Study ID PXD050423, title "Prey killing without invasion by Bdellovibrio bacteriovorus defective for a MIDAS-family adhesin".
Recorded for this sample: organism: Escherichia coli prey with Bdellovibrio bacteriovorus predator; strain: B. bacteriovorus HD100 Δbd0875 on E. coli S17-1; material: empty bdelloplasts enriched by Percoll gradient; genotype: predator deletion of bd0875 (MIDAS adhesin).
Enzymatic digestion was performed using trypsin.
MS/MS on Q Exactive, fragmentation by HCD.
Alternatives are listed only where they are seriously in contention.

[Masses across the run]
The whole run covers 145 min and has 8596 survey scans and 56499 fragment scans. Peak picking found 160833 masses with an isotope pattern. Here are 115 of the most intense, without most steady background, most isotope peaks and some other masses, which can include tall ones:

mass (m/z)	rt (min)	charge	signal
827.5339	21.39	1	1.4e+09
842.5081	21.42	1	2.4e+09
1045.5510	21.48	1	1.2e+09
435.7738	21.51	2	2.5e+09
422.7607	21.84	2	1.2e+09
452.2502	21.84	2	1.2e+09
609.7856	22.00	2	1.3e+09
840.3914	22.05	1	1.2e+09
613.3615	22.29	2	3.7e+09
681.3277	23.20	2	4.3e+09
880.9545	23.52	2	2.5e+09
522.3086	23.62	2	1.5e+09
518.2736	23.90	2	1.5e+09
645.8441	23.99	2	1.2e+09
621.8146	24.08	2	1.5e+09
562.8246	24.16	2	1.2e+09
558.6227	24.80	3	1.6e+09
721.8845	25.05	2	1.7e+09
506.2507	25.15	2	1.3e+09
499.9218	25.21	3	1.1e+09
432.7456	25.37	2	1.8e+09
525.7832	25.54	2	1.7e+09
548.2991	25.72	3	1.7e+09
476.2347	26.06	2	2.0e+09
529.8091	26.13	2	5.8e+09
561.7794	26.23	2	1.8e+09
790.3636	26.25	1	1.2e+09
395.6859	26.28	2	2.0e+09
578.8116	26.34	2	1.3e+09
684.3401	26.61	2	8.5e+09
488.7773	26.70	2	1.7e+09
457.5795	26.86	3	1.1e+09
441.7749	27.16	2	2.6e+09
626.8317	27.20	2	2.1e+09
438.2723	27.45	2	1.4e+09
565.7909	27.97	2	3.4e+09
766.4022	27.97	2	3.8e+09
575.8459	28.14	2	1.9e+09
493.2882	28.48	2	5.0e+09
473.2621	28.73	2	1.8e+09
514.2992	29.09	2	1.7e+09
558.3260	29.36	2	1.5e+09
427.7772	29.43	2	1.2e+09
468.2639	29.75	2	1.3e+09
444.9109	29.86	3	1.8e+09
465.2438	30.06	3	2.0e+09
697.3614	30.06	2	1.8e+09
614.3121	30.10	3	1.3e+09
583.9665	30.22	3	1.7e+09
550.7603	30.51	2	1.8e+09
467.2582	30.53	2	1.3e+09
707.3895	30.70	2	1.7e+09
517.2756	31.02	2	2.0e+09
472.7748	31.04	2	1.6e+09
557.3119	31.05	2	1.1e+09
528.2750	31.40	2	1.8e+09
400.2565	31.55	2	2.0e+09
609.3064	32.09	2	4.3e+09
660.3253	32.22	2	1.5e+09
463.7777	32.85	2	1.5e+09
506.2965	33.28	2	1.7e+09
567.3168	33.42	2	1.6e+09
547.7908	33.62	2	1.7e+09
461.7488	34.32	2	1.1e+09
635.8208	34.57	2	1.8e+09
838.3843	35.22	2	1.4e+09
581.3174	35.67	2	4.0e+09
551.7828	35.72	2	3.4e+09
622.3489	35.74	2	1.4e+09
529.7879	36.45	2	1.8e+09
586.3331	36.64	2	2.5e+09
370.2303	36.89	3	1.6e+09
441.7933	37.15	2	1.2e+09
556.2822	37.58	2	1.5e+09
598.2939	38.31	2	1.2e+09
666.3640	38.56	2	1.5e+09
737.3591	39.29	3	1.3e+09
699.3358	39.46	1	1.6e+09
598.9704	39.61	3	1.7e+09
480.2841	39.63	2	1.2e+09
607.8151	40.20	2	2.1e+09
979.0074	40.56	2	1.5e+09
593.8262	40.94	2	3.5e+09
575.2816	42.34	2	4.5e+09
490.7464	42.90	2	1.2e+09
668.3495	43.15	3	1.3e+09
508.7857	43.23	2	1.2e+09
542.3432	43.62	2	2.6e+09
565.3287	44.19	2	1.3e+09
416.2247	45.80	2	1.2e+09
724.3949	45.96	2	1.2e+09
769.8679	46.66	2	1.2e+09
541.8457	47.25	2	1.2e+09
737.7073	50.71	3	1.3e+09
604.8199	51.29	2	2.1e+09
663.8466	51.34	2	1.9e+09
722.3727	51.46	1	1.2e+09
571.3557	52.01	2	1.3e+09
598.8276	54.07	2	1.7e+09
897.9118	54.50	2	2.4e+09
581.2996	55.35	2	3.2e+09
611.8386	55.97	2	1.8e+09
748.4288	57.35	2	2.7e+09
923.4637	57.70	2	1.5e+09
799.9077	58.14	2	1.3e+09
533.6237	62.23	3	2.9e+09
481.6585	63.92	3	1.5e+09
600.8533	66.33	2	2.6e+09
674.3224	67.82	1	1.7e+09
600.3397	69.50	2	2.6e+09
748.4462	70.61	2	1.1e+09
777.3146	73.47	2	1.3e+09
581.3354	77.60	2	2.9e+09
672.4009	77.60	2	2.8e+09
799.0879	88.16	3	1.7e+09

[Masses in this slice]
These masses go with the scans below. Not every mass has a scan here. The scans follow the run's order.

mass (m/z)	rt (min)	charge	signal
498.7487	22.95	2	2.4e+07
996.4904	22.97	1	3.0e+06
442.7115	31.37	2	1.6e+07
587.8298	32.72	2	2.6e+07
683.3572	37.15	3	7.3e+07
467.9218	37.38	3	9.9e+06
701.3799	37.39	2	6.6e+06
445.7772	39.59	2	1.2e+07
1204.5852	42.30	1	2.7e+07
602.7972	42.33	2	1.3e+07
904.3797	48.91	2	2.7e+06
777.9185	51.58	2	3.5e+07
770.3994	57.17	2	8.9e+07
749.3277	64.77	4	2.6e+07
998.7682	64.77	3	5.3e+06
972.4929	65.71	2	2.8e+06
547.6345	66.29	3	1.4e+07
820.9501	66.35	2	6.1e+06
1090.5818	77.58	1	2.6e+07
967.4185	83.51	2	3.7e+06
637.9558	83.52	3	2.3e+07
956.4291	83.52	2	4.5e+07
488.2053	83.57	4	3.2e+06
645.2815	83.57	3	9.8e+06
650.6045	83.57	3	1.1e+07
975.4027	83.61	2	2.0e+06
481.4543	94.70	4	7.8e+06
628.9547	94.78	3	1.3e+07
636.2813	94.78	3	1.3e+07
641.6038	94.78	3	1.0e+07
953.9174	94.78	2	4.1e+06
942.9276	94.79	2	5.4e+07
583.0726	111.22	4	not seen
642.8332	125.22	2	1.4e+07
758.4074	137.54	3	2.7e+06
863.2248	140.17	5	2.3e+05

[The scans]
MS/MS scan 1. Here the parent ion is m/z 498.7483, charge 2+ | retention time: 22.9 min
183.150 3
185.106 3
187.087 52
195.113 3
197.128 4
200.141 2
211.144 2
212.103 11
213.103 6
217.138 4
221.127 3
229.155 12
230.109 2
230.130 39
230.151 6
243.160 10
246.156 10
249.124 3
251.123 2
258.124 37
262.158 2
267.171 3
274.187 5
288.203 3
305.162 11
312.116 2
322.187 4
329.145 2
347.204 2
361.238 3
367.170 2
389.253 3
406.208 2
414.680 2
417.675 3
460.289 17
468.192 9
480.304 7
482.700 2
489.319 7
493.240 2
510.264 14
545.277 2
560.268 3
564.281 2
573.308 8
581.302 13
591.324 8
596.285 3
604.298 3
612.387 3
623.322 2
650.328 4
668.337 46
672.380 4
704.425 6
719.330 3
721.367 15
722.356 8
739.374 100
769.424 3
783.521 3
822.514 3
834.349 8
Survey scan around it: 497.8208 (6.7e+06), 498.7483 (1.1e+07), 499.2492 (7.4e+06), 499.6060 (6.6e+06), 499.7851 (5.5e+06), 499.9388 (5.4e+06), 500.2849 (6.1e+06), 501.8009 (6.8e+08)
Leading candidate: AWASASTFR - 99%
Explained peaks:
- int(TF-CO), 221.127
- a2, 230.130
- int(TF), 249.124
- b2, 258.124
- y2-NH3, 305.162
- y2, 322.187
- y3-NH3, 406.208
- y4-NH3, 493.240
- y4, 510.264
- y5-NH3, 564.281
- y5, 581.302
- y6-H2O, 650.328
- y6, 668.337
- y7-H2O, 721.367
- y7, 739.374

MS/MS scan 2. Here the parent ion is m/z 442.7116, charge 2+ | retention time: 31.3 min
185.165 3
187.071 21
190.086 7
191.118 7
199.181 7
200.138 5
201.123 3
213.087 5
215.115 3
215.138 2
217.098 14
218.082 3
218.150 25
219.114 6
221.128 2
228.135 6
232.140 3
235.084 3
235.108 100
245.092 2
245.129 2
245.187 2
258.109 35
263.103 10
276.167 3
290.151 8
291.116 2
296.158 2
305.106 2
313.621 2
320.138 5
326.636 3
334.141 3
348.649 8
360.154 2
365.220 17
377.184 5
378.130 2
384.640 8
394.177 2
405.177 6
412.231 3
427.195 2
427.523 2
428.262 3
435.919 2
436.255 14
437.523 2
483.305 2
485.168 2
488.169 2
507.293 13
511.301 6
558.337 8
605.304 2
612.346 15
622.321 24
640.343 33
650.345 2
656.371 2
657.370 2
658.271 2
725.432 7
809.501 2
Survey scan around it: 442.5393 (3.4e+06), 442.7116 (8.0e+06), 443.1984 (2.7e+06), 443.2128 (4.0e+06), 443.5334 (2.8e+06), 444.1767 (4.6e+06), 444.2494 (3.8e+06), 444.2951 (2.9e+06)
Leading candidate: DFDAAFAK - 99%
Explained peaks:
- int(DA), 187.071
- int(AF-CO), 191.118
- y2-H2O, 200.138
- y2-NH3, 201.123
- y2, 218.150
- int(AF), 219.114
- a2, 235.108
- b2-H2O, 245.092
- int(DAA), 258.109
- b2, 263.103
- int(AAF), 290.151
- int(FDA), 334.141
- y3, 365.220
- b3, 378.130
- int(FDAA), 405.177
- y4, 436.255
- y5, 507.293
- y6, 622.321

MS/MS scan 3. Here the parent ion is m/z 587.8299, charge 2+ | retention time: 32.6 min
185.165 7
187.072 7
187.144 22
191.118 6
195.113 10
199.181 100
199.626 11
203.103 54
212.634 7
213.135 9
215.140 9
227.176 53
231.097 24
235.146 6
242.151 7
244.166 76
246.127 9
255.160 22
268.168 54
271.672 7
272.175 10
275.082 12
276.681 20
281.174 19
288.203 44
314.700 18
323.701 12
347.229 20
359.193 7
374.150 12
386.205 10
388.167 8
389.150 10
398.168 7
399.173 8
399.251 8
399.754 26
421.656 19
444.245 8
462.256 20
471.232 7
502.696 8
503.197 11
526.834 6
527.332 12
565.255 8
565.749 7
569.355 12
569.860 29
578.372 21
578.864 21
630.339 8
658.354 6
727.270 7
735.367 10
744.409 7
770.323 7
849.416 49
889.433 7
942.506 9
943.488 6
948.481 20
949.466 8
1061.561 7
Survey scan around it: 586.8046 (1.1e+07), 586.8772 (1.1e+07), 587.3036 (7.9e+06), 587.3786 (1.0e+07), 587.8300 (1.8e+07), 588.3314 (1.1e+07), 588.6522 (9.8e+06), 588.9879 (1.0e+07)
Leading candidate: LLVNC[Carbamidomethyl]IDTVK - 99%
Explained peaks:
- a2, 199.181
- b2, 227.176
- y3, 347.229
- int(VNC[Carbamidomethyl]), 374.150
- int(NC[Carbamidomethyl]I), 388.167
- int(C[Carbamidomethyl]ID), 389.150
- y4-H2O, 444.245
- y4, 462.256
- y6, 735.367
- y7, 849.416
- y8, 948.481
- y9, 1061.561

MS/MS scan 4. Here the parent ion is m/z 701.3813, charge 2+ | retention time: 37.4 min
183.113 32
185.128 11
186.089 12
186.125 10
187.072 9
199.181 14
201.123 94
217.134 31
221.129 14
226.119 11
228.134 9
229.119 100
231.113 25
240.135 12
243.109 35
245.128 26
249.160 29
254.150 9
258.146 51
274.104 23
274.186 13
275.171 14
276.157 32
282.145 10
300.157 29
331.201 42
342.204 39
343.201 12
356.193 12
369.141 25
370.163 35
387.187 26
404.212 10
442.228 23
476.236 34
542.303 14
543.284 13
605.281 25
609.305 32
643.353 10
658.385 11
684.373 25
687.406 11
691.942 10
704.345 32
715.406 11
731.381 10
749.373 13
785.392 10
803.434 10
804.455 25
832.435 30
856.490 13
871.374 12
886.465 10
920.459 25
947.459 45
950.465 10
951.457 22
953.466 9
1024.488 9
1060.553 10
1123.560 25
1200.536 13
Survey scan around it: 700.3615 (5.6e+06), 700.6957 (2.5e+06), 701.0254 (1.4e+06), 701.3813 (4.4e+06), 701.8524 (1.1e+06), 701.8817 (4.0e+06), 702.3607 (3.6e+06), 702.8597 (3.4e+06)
Leading candidate: IDLLDKVEAEEK - 99%
Explained peaks:
- a2, 201.123
- b2, 229.119
- y2-H2O, 258.146
- y2, 276.157
- int(VEA-H2O), 282.145
- int(VEA), 300.157
- b3, 342.204
- int(DKV), 343.201
- y3-H2O, 387.187
- y4, 476.236
- y5, 605.281
- y6, 704.345
- y7, 832.435
- y8, 947.459
- y9, 1060.553

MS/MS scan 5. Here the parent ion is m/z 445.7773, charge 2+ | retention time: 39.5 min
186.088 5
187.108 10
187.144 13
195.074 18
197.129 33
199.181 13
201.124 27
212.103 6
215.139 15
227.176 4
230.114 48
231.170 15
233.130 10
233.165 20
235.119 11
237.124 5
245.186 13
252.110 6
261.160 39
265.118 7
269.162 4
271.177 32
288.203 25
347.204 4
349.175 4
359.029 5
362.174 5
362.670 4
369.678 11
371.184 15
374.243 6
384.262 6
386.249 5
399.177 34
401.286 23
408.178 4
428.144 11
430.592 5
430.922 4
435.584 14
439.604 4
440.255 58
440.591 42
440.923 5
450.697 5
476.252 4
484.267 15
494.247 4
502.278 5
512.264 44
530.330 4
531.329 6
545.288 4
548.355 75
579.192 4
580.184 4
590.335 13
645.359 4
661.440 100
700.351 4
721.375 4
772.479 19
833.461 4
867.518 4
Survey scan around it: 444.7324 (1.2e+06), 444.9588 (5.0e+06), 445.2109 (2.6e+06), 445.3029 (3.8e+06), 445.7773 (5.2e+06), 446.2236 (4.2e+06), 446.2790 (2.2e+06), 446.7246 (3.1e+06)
Leading candidate: TQIFIIR - 95%
Explained peaks:
- b2-H2O, 212.103
- b2, 230.114
- y2-NH3, 271.177
- y2, 288.203
- int(IFI), 374.243
- y3-NH3, 384.262
- y3, 401.286
- y4-NH3, 531.329
- y4, 548.355
- y5, 661.440
- y6-NH3, 772.479

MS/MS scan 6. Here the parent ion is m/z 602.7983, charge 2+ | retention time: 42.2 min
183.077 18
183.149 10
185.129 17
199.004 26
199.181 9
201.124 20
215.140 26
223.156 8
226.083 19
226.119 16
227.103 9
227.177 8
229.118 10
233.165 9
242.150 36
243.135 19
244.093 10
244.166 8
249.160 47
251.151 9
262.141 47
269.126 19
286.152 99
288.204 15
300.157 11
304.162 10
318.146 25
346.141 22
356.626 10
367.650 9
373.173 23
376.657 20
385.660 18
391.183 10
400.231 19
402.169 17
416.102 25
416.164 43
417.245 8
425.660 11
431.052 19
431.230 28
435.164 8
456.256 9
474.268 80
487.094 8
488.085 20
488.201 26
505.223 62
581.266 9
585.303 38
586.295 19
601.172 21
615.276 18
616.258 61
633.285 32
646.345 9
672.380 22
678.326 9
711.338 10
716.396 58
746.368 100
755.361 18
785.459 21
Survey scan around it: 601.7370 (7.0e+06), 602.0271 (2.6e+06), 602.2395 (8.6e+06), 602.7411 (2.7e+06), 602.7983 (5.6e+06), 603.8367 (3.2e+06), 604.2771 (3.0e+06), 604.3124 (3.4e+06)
Leading candidate: [Gln->pyro-Glu]-QAYILQNEDK - 99%
Explained peaks:
- b2, 183.077
- y2, 262.141
- a3, 318.146
- b3, 346.141
- y3-H2O, 373.173
- y3, 391.183
- y4-NH3, 488.201
- y4, 505.223
- y5-H2O, 615.276
- y5-NH3, 616.258
- y5, 633.285
- y6, 746.368

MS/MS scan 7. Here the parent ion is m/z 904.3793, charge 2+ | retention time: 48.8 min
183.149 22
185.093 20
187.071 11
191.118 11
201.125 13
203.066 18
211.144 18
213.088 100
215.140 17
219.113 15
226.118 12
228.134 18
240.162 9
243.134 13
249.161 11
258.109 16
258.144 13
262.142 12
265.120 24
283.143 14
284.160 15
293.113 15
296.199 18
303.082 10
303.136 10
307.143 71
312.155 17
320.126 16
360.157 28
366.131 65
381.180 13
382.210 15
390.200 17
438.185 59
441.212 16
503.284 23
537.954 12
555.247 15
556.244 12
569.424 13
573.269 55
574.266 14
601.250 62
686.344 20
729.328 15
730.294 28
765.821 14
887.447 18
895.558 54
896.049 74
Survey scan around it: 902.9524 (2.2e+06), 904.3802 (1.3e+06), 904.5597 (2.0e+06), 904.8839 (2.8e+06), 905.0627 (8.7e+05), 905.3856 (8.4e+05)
Leading candidate: SDYIGDQDAIEYMC[Carbamidomethyl]K - 85%
Explained peaks:
- b2, 203.066
- y2, 307.143
- b3, 366.131
- y3, 438.185
- y4, 601.250
- y5, 730.294

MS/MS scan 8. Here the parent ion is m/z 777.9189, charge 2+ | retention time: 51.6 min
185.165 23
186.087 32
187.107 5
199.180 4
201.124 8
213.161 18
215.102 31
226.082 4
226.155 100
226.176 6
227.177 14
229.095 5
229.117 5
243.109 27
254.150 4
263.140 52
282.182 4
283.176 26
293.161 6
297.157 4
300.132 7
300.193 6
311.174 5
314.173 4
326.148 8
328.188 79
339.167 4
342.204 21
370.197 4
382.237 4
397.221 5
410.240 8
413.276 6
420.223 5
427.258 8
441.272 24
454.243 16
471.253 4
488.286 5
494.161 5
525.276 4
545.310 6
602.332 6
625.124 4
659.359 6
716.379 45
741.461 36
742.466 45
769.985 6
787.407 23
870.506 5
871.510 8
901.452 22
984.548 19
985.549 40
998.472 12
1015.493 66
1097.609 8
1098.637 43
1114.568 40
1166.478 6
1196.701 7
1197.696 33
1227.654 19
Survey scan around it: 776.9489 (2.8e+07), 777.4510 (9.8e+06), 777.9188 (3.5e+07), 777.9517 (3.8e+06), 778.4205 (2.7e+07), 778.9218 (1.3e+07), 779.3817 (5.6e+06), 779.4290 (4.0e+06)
Leading candidate: VDILVNNAGGGGPKPF - 99%
Explained peaks:
- int(LV-CO), 185.165
- int(NA), 186.087
- a2, 187.107
- int(IL-CO), 199.180
- int(DI-CO), 201.124
- int(LV), 213.161
- b2, 215.102
- int(PK), 226.155
- int(IL), 227.177
- int(NN), 229.095
- int(DI), 229.117
- int(NAG), 243.109
- y2, 263.140
- int(GPK), 283.176
- int(NNA), 300.132
- a3, 300.193
- b3, 328.188
- int(DIL), 342.204
- a4, 413.276
- b4, 441.272
- y4-NH3, 471.253
- y4, 488.286
- y5, 545.310
- y6, 602.332
- y7, 659.359
- y8, 716.379
- y9, 787.407
- y10, 901.452
- y11-NH3, 998.472
- y11, 1015.493
- y12, 1114.568
- y13, 1227.654

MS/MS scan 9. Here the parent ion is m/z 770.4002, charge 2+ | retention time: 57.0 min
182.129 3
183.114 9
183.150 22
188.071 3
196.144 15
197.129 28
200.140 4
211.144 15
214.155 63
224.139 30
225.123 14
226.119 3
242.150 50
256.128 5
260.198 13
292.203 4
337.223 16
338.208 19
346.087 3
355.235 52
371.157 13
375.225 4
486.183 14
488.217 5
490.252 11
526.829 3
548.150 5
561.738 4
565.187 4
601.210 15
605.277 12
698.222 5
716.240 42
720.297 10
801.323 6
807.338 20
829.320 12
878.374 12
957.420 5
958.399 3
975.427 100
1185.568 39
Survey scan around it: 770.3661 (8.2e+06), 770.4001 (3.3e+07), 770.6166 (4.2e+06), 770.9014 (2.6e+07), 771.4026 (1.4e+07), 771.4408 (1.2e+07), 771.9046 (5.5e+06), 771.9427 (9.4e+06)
Leading candidate: QLLPLPASDDDDLK - 99%
Explained peaks:
- int(LP-CO), 183.150
- int(LP), 211.144
- a2, 214.155
- b2-H2O, 224.139
- b2-NH3, 225.123
- b2, 242.150
- int(PAS), 256.128
- y2, 260.198
- b3-H2O, 337.223
- b3-NH3, 338.208
- int(DDD), 346.087
- b3, 355.235
- int(PASD), 371.157
- y3, 375.225
- int(PASDD), 486.183
- y9^2, 488.217
- y4, 490.252
- int(PASDDD), 601.210
- y5, 605.277
- y7, 807.338
- y8, 878.374
- y9-H2O, 957.420
- y9-NH3, 958.399
- y9, 975.427
- y11, 1185.568

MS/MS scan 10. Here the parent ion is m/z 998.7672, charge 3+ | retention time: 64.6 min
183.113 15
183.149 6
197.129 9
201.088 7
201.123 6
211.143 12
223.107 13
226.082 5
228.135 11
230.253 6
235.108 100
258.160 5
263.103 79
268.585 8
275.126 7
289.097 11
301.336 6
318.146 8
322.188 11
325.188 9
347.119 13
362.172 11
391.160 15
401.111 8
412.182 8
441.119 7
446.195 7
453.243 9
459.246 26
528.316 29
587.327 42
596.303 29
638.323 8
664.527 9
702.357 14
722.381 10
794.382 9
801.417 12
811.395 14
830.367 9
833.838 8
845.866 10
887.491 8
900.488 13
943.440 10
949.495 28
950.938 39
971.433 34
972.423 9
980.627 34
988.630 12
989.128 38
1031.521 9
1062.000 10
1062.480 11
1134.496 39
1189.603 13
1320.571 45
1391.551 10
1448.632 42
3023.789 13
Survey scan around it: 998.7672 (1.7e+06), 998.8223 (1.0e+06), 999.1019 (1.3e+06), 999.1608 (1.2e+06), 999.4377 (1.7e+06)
Leading candidate: DFVWC[Carbamidomethyl]QEEPLNQGAWYC[Carbamidomethyl]SQHHFR - 99%
Explained peaks:
- int(PL-CO), 183.149
- int(PL), 211.143
- int(LN), 228.135
- a2, 235.108
- b2, 263.103
- int(HH), 275.126
- int(C[Carbamidomethyl]Q), 289.097
- y2, 322.188
- int(PLN), 325.188
- int(WC[Carbamidomethyl]), 347.119
- b3, 362.172
- int(PLNQ), 453.243
- y3, 459.246
- y4, 596.303
- y6, 811.395
- y13^2, 845.866
- y15^2, 950.938
- y7, 971.433
- y8, 1134.496
- y9, 1320.571
- y11, 1448.632

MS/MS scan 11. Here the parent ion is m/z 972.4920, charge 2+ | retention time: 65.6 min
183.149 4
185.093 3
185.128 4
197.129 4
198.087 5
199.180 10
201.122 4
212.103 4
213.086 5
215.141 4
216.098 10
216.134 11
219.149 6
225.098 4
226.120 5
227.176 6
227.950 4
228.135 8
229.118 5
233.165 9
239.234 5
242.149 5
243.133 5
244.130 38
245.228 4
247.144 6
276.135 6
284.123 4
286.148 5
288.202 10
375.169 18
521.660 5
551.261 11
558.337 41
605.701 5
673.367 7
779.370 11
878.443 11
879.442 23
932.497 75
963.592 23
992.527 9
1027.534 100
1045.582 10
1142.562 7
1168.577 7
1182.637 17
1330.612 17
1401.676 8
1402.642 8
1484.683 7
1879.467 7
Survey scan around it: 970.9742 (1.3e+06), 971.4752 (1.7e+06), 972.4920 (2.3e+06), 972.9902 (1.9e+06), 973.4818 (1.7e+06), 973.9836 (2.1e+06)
Leading candidate: LLNTTAGMDPAWDAAIQR - 90%
Explained peaks:
- a2, 199.180
- b2, 227.176
- int(DPA), 284.123
- y2-NH3, 286.148
- y5, 558.337
- y6, 673.367
- y9, 1027.534
- y10, 1142.562

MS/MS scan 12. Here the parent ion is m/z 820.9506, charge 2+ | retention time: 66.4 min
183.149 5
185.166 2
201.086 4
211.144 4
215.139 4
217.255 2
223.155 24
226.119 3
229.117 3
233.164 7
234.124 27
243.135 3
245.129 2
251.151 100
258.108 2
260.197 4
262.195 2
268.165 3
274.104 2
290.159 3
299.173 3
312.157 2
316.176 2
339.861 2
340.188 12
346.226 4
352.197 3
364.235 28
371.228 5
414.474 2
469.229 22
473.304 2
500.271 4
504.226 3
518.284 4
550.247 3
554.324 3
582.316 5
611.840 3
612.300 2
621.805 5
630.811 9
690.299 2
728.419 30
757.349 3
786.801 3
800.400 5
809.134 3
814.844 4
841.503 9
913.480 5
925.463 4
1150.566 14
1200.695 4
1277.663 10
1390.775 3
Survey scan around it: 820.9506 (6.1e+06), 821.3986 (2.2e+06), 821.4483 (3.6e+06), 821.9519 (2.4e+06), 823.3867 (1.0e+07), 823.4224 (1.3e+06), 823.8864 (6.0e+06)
Leading candidate: LHLTGYDLPLEELK - 90%
Explained peaks:
- int(LP-CO), 183.149
- int(LP), 211.144
- int(LT), 215.139
- a2, 223.155
- int(DL), 229.117
- int(LE), 243.135
- b2, 251.151
- y2, 260.197
- int(PLE), 340.188
- b3-H2O, 346.226
- int(HLT), 352.197
- b3, 364.235
- y3-H2O, 371.228
- int(PLEE), 469.229
- y4-H2O, 500.271
- y4, 518.284
- int(PLEEL), 582.316
- y6, 728.419
- b7, 800.400
- y7, 841.503
- b8, 913.480
- y11, 1277.663

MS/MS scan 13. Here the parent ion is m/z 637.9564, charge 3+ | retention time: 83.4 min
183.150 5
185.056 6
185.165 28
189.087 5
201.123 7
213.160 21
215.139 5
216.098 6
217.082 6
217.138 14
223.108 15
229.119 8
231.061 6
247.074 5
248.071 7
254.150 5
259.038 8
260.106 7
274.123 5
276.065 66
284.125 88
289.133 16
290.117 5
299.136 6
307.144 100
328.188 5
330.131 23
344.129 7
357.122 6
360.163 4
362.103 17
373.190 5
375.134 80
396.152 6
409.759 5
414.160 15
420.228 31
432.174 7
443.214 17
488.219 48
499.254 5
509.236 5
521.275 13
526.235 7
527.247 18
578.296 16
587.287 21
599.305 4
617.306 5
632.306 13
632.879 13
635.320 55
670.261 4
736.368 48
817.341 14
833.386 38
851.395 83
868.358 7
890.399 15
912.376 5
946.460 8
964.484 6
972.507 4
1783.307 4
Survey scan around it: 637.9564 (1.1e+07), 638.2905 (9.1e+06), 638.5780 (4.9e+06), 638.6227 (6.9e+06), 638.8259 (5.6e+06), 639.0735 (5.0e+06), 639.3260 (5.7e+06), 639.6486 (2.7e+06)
Leading candidate: DC[Carbamidomethyl]VLVDDMIDTGGTLC[Carbamidomethyl]K - 99%
Explained peaks:
- int(VL-CO), 185.165
- int(DT-CO), 189.087
- int(ID-CO), 201.123
- int(VL), 213.160
- int(TL), 215.139
- int(TGG), 216.098
- int(DT), 217.082
- int(ID), 229.119
- int(DD), 231.061
- int(DM), 247.074
- a2, 248.071
- int(C[Carbamidomethyl]V), 260.106
- int(LC[Carbamidomethyl]), 274.123
- b2, 276.065
- y2-H2O, 289.133
- y2-NH3, 290.117
- y2, 307.144
- int(LVD), 328.188
- int(VDD), 330.131
- b3-H2O, 357.122
- int(DDM), 362.103
- int(C[Carbamidomethyl]VL), 373.190
- b3, 375.134
- y3, 420.228
- int(LVDD), 443.214
- b4, 488.219
- y4, 521.275
- y5, 578.296
- b5, 587.287
- y6-H2O, 617.306
- y6, 635.320
- y7, 736.368
- b7, 817.341
- y8-H2O, 833.386
- y8, 851.395
- y16-NH3^2, 890.399
- y9-H2O, 946.460
- y9, 964.484

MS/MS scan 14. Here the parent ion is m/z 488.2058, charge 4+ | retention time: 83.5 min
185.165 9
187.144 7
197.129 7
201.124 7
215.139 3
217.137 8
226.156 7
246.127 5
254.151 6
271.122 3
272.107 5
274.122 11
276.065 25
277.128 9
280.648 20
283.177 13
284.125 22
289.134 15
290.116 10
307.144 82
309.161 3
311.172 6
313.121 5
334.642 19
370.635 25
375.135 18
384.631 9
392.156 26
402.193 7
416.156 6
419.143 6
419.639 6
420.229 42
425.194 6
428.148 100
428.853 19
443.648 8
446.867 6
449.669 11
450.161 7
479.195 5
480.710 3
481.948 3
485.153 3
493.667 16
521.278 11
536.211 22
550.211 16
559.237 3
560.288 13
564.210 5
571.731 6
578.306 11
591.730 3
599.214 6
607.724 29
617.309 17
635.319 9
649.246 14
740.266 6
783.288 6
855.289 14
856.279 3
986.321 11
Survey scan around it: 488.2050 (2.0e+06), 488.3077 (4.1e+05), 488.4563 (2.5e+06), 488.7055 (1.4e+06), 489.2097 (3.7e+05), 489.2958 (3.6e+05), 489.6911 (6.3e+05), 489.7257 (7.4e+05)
Compared with scan 13, this peptide measures about 37.95 Da heavier. The peaks in common include that scan's b2, b3, y2, y3, y4, y5 and y6. Moved by the same mass: scan 13's b7 to 855.289.
Leading candidate: DC[Carbamidomethyl]VLVDDMIDTGGTLC[Carbamidomethyl]K with a calcium ion in place of two protons (+37.947 Da); the site is not settled - 90%
Explained peaks:
- b2, 276.065
- y5-H2O^2, 280.648
- y2-H2O, 289.134
- y2-NH3, 290.116
- y2, 307.144
- y6-H2O^2, 309.161
- b3, 375.135
- y3, 420.229
- y4, 521.278
- y5-H2O, 560.288
- y5, 578.306
- y6-H2O, 617.309
- y6, 635.319
- b6, 740.266
- b7, 855.289
- b8, 986.321

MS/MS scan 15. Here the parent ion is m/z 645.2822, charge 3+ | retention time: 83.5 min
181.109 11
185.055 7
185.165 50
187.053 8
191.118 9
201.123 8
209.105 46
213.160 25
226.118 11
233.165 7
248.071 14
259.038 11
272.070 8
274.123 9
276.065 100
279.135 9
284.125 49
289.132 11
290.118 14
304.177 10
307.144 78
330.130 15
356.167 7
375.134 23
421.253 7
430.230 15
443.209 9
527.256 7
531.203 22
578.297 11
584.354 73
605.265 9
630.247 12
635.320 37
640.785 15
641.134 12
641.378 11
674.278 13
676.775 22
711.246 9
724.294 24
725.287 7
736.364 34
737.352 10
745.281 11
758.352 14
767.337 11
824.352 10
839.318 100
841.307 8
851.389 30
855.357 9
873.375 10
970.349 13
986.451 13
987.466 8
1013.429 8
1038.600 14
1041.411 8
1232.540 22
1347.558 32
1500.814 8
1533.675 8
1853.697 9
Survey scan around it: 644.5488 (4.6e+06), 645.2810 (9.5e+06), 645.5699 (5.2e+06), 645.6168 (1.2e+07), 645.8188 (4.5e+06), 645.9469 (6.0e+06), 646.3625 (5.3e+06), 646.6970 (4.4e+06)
Relative to scan 13, this peptide measures about 21.98 Da heavier. Recurring here: that scan's b2, b3, y2, y5, y6, y7 and y8. Shifted by that mass: scan 13's b7 to 839.318.
Leading candidate: DC[Carbamidomethyl]VLVDDMIDTGGTLC[Carbamidomethyl]K, carrying a sodium ion in place of a proton (+21.982 Da) at an undetermined site - 90%
Explained peaks:
- int(VL-CO), 185.165
- int(VL), 213.160
- a2, 248.071
- int(LC[Carbamidomethyl]), 274.123
- b2, 276.065
- y2-H2O, 289.132
- y2-NH3, 290.118
- y2, 307.144
- b3, 375.134
- y5, 578.297
- y6, 635.320
- y12^2, 674.278
- y7, 736.364
- b7, 839.318
- y8, 851.389
- b8, 970.349
- y11, 1232.540
- y12, 1347.558

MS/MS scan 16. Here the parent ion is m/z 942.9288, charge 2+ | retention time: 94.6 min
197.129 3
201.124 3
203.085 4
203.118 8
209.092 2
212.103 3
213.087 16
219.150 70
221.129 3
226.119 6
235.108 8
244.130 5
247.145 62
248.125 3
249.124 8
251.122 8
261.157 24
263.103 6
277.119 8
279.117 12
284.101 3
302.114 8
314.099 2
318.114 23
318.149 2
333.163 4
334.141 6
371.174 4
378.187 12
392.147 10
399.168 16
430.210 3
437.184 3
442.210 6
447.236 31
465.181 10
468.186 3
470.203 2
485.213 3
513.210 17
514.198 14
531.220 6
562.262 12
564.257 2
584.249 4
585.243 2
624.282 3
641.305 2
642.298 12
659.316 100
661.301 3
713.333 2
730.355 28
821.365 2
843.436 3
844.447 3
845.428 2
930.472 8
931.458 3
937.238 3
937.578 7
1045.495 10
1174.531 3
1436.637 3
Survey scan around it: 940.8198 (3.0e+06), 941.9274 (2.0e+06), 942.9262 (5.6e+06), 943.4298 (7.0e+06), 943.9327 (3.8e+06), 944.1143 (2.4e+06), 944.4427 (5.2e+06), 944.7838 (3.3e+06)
Leading candidate: VFMADFEDSLAPDWNK - 99%
Explained peaks:
- int(SL), 201.124
- int(MA), 203.085
- int(PD), 213.087
- a2, 219.150
- int(DF-CO), 235.108
- y2-NH3, 244.130
- b2, 247.145
- int(FE-CO), 249.124
- int(FM-CO), 251.122
- y2, 261.157
- int(DF), 263.103
- int(FE), 277.119
- int(FM), 279.117
- int(DW), 302.114
- int(MAD), 318.114
- int(ADF), 334.141
- b3, 378.187
- int(DFE), 392.147
- int(PDW), 399.168
- y3-NH3, 430.210
- y3, 447.236
- int(FMAD), 465.181
- int(APDW), 470.203
- int(PDWN), 513.210
- y4, 562.262
- b5, 564.257
- y5-H2O, 641.305
- y5-NH3, 642.298
- y5, 659.316
- y11^2, 661.301
- y6-NH3, 713.333
- y6, 730.355
- y7, 843.436
- y8, 930.472
- y9, 1045.495
- y10, 1174.531
- y12, 1436.637

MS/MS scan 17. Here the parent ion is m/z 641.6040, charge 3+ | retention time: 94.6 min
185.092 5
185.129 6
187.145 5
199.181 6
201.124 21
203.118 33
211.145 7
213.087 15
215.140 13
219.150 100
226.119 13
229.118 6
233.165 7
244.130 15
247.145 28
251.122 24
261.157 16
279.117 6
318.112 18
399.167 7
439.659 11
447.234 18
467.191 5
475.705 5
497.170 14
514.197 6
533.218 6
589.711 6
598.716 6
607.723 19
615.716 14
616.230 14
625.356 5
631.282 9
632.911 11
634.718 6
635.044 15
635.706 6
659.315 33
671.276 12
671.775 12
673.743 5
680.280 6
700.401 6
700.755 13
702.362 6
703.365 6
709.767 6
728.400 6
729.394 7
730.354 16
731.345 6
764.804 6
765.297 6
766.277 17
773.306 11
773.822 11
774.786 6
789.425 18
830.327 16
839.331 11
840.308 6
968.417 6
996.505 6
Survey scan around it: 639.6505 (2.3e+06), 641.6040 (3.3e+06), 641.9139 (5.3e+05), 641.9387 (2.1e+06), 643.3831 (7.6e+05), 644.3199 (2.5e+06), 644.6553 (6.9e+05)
Leading candidate: VFMADFEDSLAPDWNK plus a calcium ion in place of two protons (+37.947 Da), site not determined - 40%
Explained peaks:
- a2, 219.150
- y2-NH3, 244.130
- b2, 247.145
- y2, 261.157
- int(MAD), 318.112
- int(PDW), 399.167
- y3, 447.234
- y5, 659.315
- y11-H2O^2, 671.276
- y11-NH3^2, 671.775
- y11^2, 680.280
- y6, 730.354
- y13-NH3^2, 764.804
- y13^2, 773.306
- y14-NH3^2, 830.327

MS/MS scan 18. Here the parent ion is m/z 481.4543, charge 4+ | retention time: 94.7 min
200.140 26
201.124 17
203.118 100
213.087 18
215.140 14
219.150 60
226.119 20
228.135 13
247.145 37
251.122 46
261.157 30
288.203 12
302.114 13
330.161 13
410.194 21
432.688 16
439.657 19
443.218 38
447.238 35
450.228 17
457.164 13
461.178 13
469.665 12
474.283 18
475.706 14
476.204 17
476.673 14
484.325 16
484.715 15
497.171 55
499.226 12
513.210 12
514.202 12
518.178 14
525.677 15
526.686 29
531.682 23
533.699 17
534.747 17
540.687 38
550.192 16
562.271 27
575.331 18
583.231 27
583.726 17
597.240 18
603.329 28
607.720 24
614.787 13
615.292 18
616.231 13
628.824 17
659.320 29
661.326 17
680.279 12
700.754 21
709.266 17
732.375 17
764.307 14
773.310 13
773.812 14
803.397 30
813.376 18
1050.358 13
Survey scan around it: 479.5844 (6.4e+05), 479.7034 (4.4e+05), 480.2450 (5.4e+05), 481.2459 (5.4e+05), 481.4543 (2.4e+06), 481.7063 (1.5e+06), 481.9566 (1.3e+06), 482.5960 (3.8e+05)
Leading candidate: VFMADFEDSLAPDWNK and a calcium ion in place of two protons (+37.947 Da), position not fixed by the fragments - 40%
Explained peaks:
- a2, 219.150
- b2, 247.145
- y2, 261.157
- y5^2, 330.161
- y3, 447.238
- y4, 562.271
- y5, 659.320
- y11^2, 680.279
- y13-H2O^2, 764.307
- y13^2, 773.310
- y13^2+i, 773.812

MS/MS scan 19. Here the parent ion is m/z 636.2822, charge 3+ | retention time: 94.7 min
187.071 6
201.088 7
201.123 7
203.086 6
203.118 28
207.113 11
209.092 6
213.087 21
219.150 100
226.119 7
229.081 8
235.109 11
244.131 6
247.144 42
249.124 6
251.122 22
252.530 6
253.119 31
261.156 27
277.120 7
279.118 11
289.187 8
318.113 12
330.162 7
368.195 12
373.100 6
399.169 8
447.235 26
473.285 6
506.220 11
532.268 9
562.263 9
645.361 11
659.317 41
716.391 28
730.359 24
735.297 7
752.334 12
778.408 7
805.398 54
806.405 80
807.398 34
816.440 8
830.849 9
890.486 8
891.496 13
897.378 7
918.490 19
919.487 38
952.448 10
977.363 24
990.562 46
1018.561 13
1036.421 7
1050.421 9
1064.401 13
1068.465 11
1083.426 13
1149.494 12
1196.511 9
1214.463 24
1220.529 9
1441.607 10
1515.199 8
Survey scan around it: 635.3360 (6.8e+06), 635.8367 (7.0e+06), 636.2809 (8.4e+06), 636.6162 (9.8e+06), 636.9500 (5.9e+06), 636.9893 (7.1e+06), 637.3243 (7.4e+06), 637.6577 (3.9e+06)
Compared with scan 16, the neutral mass is about 21.98 Da heavier. The peaks in common include scan 16's b2, y2, y3, y4, y5 and y6. Shifted by that mass: that scan's y10 to 1196.511.
Leading candidate: VFMADFEDSLAPDWNK with a sodium ion in place of a proton (+21.982 Da) (unlocalised) - 90%
Explained peaks:
- a2, 219.150
- y2-NH3, 244.131
- b2, 247.144
- y2, 261.156
- int(MAD), 318.113
- y5^2, 330.162
- int(PDW), 399.169
- y3, 447.235
- y4, 562.263
- y5, 659.317
- y6, 730.359
- y14^2, 830.849
- b8, 977.363
- b9, 1064.401
- y10, 1196.511

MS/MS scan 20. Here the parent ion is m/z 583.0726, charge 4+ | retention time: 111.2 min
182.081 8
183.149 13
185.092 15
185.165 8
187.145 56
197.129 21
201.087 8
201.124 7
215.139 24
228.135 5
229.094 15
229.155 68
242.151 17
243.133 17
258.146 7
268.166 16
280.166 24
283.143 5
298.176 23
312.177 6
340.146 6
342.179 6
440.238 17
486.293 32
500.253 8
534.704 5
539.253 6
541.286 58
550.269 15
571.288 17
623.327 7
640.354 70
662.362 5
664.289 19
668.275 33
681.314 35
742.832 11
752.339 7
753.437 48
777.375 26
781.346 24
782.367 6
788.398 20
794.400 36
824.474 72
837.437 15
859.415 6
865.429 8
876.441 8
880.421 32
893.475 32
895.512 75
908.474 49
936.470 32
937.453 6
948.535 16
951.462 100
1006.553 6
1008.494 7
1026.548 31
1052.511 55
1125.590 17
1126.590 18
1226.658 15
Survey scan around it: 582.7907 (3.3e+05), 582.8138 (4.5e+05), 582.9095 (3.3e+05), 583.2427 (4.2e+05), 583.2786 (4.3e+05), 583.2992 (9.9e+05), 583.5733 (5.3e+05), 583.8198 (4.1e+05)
Leading candidate: NNIAHMLVLPSLMAAIVTQHR - 99%
Explained peaks:
- int(PS), 185.092
- int(SL), 201.124
- int(NI), 228.135
- b2, 229.094
- int(LPS-H2O), 280.166
- int(LPS), 298.176
- y2, 312.177
- int(AHM), 340.146
- b3, 342.179
- y3, 440.238
- int(PSLMA), 500.253
- y4, 541.286
- b5, 550.269
- int(PSLMAA), 571.288
- y5-NH3, 623.327
- y5, 640.354
- y12^2, 662.362
- b6-NH3, 664.289
- b6, 681.314
- y6, 753.437
- b7-NH3, 777.375
- b7, 794.400
- y7, 824.474
- b8-NH3, 876.441
- b8, 893.475
- y8, 895.512
- b9, 1006.553
- y9, 1026.548
- y11, 1226.658

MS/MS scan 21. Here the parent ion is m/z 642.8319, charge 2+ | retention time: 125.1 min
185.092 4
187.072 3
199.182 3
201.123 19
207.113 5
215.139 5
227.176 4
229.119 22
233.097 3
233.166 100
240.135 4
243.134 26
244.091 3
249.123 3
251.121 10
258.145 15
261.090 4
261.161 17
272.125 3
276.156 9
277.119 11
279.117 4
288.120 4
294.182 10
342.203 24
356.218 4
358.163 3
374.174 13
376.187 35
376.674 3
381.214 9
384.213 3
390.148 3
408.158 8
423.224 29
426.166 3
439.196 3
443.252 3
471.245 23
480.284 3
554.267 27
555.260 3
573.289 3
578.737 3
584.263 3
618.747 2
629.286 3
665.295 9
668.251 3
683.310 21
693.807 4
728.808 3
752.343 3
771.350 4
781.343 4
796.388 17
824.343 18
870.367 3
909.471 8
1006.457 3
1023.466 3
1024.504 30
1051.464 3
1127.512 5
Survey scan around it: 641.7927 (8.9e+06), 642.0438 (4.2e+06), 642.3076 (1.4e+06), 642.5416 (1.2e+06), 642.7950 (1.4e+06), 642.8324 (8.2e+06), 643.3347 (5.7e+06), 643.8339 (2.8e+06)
Leading candidate: FIDILEMFEK - 99%
Explained peaks:
- int(IL-CO), 199.182
- int(ID-CO), 201.123
- int(LE-CO), 215.139
- int(IL), 227.176
- int(ID), 229.119
- int(EM-CO), 233.097
- a2, 233.166
- int(LE), 243.134
- int(FE-CO), 249.123
- int(MF-CO), 251.121
- y2-H2O, 258.145
- int(EM), 261.090
- b2, 261.161
- y2, 276.156
- int(FE), 277.119
- int(MF), 279.117
- int(IDI), 342.203
- int(ILE), 356.218
- int(LEM), 374.174
- b3, 376.187
- int(EMF-H2O), 390.148
- int(EMF), 408.158
- y3, 423.224
- int(DILE), 471.245
- y4, 554.267
- y5-H2O, 665.295
- y5, 683.310
- y6, 796.388
- y7, 909.471
- y8, 1024.504

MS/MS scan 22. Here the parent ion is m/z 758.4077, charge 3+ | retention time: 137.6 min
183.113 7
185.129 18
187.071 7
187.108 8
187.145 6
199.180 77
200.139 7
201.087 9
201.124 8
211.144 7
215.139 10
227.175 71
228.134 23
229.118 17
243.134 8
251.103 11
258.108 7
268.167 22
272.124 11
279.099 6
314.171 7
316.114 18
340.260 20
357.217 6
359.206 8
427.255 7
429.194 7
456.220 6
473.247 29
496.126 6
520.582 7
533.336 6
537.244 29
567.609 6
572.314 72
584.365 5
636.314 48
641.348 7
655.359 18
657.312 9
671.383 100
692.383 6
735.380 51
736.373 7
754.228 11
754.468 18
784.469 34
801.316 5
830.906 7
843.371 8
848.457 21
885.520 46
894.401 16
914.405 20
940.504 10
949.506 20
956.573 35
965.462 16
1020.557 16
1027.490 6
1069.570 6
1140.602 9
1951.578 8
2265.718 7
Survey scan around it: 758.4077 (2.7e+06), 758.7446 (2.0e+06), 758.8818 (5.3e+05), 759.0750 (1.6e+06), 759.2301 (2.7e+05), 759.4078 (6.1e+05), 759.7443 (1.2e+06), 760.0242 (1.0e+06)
Leading candidate: LIIAEDVEGEALATLVVNTM[Oxidation]R - 99%
Explained peaks:
- a2, 199.180
- b2, 227.175
- int(GEA), 258.108
- int(IAE), 314.171
- int(AED), 316.114
- b3, 340.260
- y3-CH4SO, 359.206
- int(IIAE), 427.255
- y4-CH4SO, 473.247
- y4, 537.244
- y5-CH4SO, 572.314
- y5, 636.314
- b6, 655.359
- y6-CH4SO, 671.383
- y6, 735.380
- y7-CH4SO, 784.469
- y7, 848.457
- y8-CH4SO, 885.520
- b9, 940.504
- y8, 949.506
- y9, 1020.557

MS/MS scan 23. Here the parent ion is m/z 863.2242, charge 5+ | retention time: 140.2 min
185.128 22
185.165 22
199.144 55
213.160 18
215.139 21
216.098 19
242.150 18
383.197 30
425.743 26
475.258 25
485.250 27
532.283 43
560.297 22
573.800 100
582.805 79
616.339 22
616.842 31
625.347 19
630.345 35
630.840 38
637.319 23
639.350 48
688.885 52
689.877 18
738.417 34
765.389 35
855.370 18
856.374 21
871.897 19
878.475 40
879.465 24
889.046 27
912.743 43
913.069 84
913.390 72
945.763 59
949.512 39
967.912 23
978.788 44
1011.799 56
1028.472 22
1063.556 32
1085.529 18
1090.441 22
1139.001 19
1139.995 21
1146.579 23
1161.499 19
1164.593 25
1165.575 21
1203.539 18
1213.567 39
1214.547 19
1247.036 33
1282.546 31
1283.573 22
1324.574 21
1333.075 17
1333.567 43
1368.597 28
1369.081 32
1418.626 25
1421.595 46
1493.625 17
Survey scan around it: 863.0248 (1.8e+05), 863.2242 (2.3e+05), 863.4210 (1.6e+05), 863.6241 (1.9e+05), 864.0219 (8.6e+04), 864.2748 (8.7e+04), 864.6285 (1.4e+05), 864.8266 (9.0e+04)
Leading candidate: KLEEHGALANTIVVVATASESAALQYLAPYAGC[Carbamidomethyl]AM[Oxidation]GEYFR plus an aluminium ion in place of three protons (+23.958 Da), site not determined - 40%
Explained peaks:
- int(GAL), 242.150
- b7^2, 383.197
- b9^2, 475.258
- y3, 485.250
- b10^2, 532.283
- b11-H2O^2, 573.800
- b11^2, 582.805
- b12-H2O^2, 630.345
- b12-NH3^2, 630.840
- b12^2, 639.350
- b13^2, 688.885
- b14^2, 738.417
- b7, 765.389
- b8, 878.475
- b9, 949.512
- b10, 1063.556
- y20^2, 1139.995
- b11-H2O, 1146.579
- b11, 1164.593
- y23^2, 1283.573

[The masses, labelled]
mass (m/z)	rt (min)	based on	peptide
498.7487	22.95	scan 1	AWASASTFR
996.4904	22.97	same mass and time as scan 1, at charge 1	AWASASTFR
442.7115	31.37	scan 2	DFDAAFAK
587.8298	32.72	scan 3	LLVNC[Carbamidomethyl]IDTVK
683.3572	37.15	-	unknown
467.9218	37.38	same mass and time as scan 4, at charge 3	IDLLDKVEAEEK
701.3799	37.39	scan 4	IDLLDKVEAEEK
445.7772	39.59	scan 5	TQIFIIR
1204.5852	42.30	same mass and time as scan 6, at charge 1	[Gln->pyro-Glu]-QAYILQNEDK
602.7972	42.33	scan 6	[Gln->pyro-Glu]-QAYILQNEDK
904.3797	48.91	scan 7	SDYIGDQDAIEYMC[Carbamidomethyl]K
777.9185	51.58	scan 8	VDILVNNAGGGGPKPF
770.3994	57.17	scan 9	QLLPLPASDDDDLK
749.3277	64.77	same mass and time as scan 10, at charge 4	DFVWC[Carbamidomethyl]QEEPLNQGAWYC[Carbamidomethyl]SQHHFR
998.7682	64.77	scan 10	DFVWC[Carbamidomethyl]QEEPLNQGAWYC[Carbamidomethyl]SQHHFR
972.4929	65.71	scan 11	LLNTTAGMDPAWDAAIQR
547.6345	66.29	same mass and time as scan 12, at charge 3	LHLTGYDLPLEELK
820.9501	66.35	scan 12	LHLTGYDLPLEELK
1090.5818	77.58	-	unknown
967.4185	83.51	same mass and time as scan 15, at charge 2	DC[Carbamidomethyl]VLVDDMIDTGGTLC[Carbamidomethyl]K and a sodium ion in place of a proton (+21.982 Da), position not fixed by the fragments
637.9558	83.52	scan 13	DC[Carbamidomethyl]VLVDDMIDTGGTLC[Carbamidomethyl]K
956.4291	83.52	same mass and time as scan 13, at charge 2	DC[Carbamidomethyl]VLVDDMIDTGGTLC[Carbamidomethyl]K
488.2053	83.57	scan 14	DC[Carbamidomethyl]VLVDDMIDTGGTLC[Carbamidomethyl]K, carrying a calcium ion in place of two protons (+37.947 Da) at an undetermined site
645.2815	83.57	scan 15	DC[Carbamidomethyl]VLVDDMIDTGGTLC[Carbamidomethyl]K with a sodium ion in place of a proton (+21.982 Da); the site is not settled
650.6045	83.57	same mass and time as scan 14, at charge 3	DC[Carbamidomethyl]VLVDDMIDTGGTLC[Carbamidomethyl]K + a calcium ion in place of two protons (+37.947 Da) (site open)
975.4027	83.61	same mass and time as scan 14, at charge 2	DC[Carbamidomethyl]VLVDDMIDTGGTLC[Carbamidomethyl]K with a calcium ion in place of two protons (+37.947 Da) (unlocalised)
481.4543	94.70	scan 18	VFMADFEDSLAPDWNK with a calcium ion in place of two protons (+37.947 Da) (unlocalised) (only a guess)
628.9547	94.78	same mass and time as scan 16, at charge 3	VFMADFEDSLAPDWNK
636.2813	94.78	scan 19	VFMADFEDSLAPDWNK with a sodium ion in place of a proton (+21.982 Da) (unlocalised)
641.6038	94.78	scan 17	VFMADFEDSLAPDWNK and a calcium ion in place of two protons (+37.947 Da), position not fixed by the fragments (only a guess)
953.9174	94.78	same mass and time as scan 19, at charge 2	VFMADFEDSLAPDWNK, carrying a sodium ion in place of a proton (+21.982 Da) at an undetermined site
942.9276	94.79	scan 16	VFMADFEDSLAPDWNK
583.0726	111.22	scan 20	NNIAHMLVLPSLMAAIVTQHR
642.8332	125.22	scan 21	FIDILEMFEK
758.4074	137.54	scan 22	LIIAEDVEGEALATLVVNTM[Oxidation]R
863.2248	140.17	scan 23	KLEEHGALANTIVVVATASESAALQYLAPYAGC[Carbamidomethyl]AM[Oxidation]GEYFR + an aluminium ion in place of three protons (+23.958 Da) (site open) (only a guess)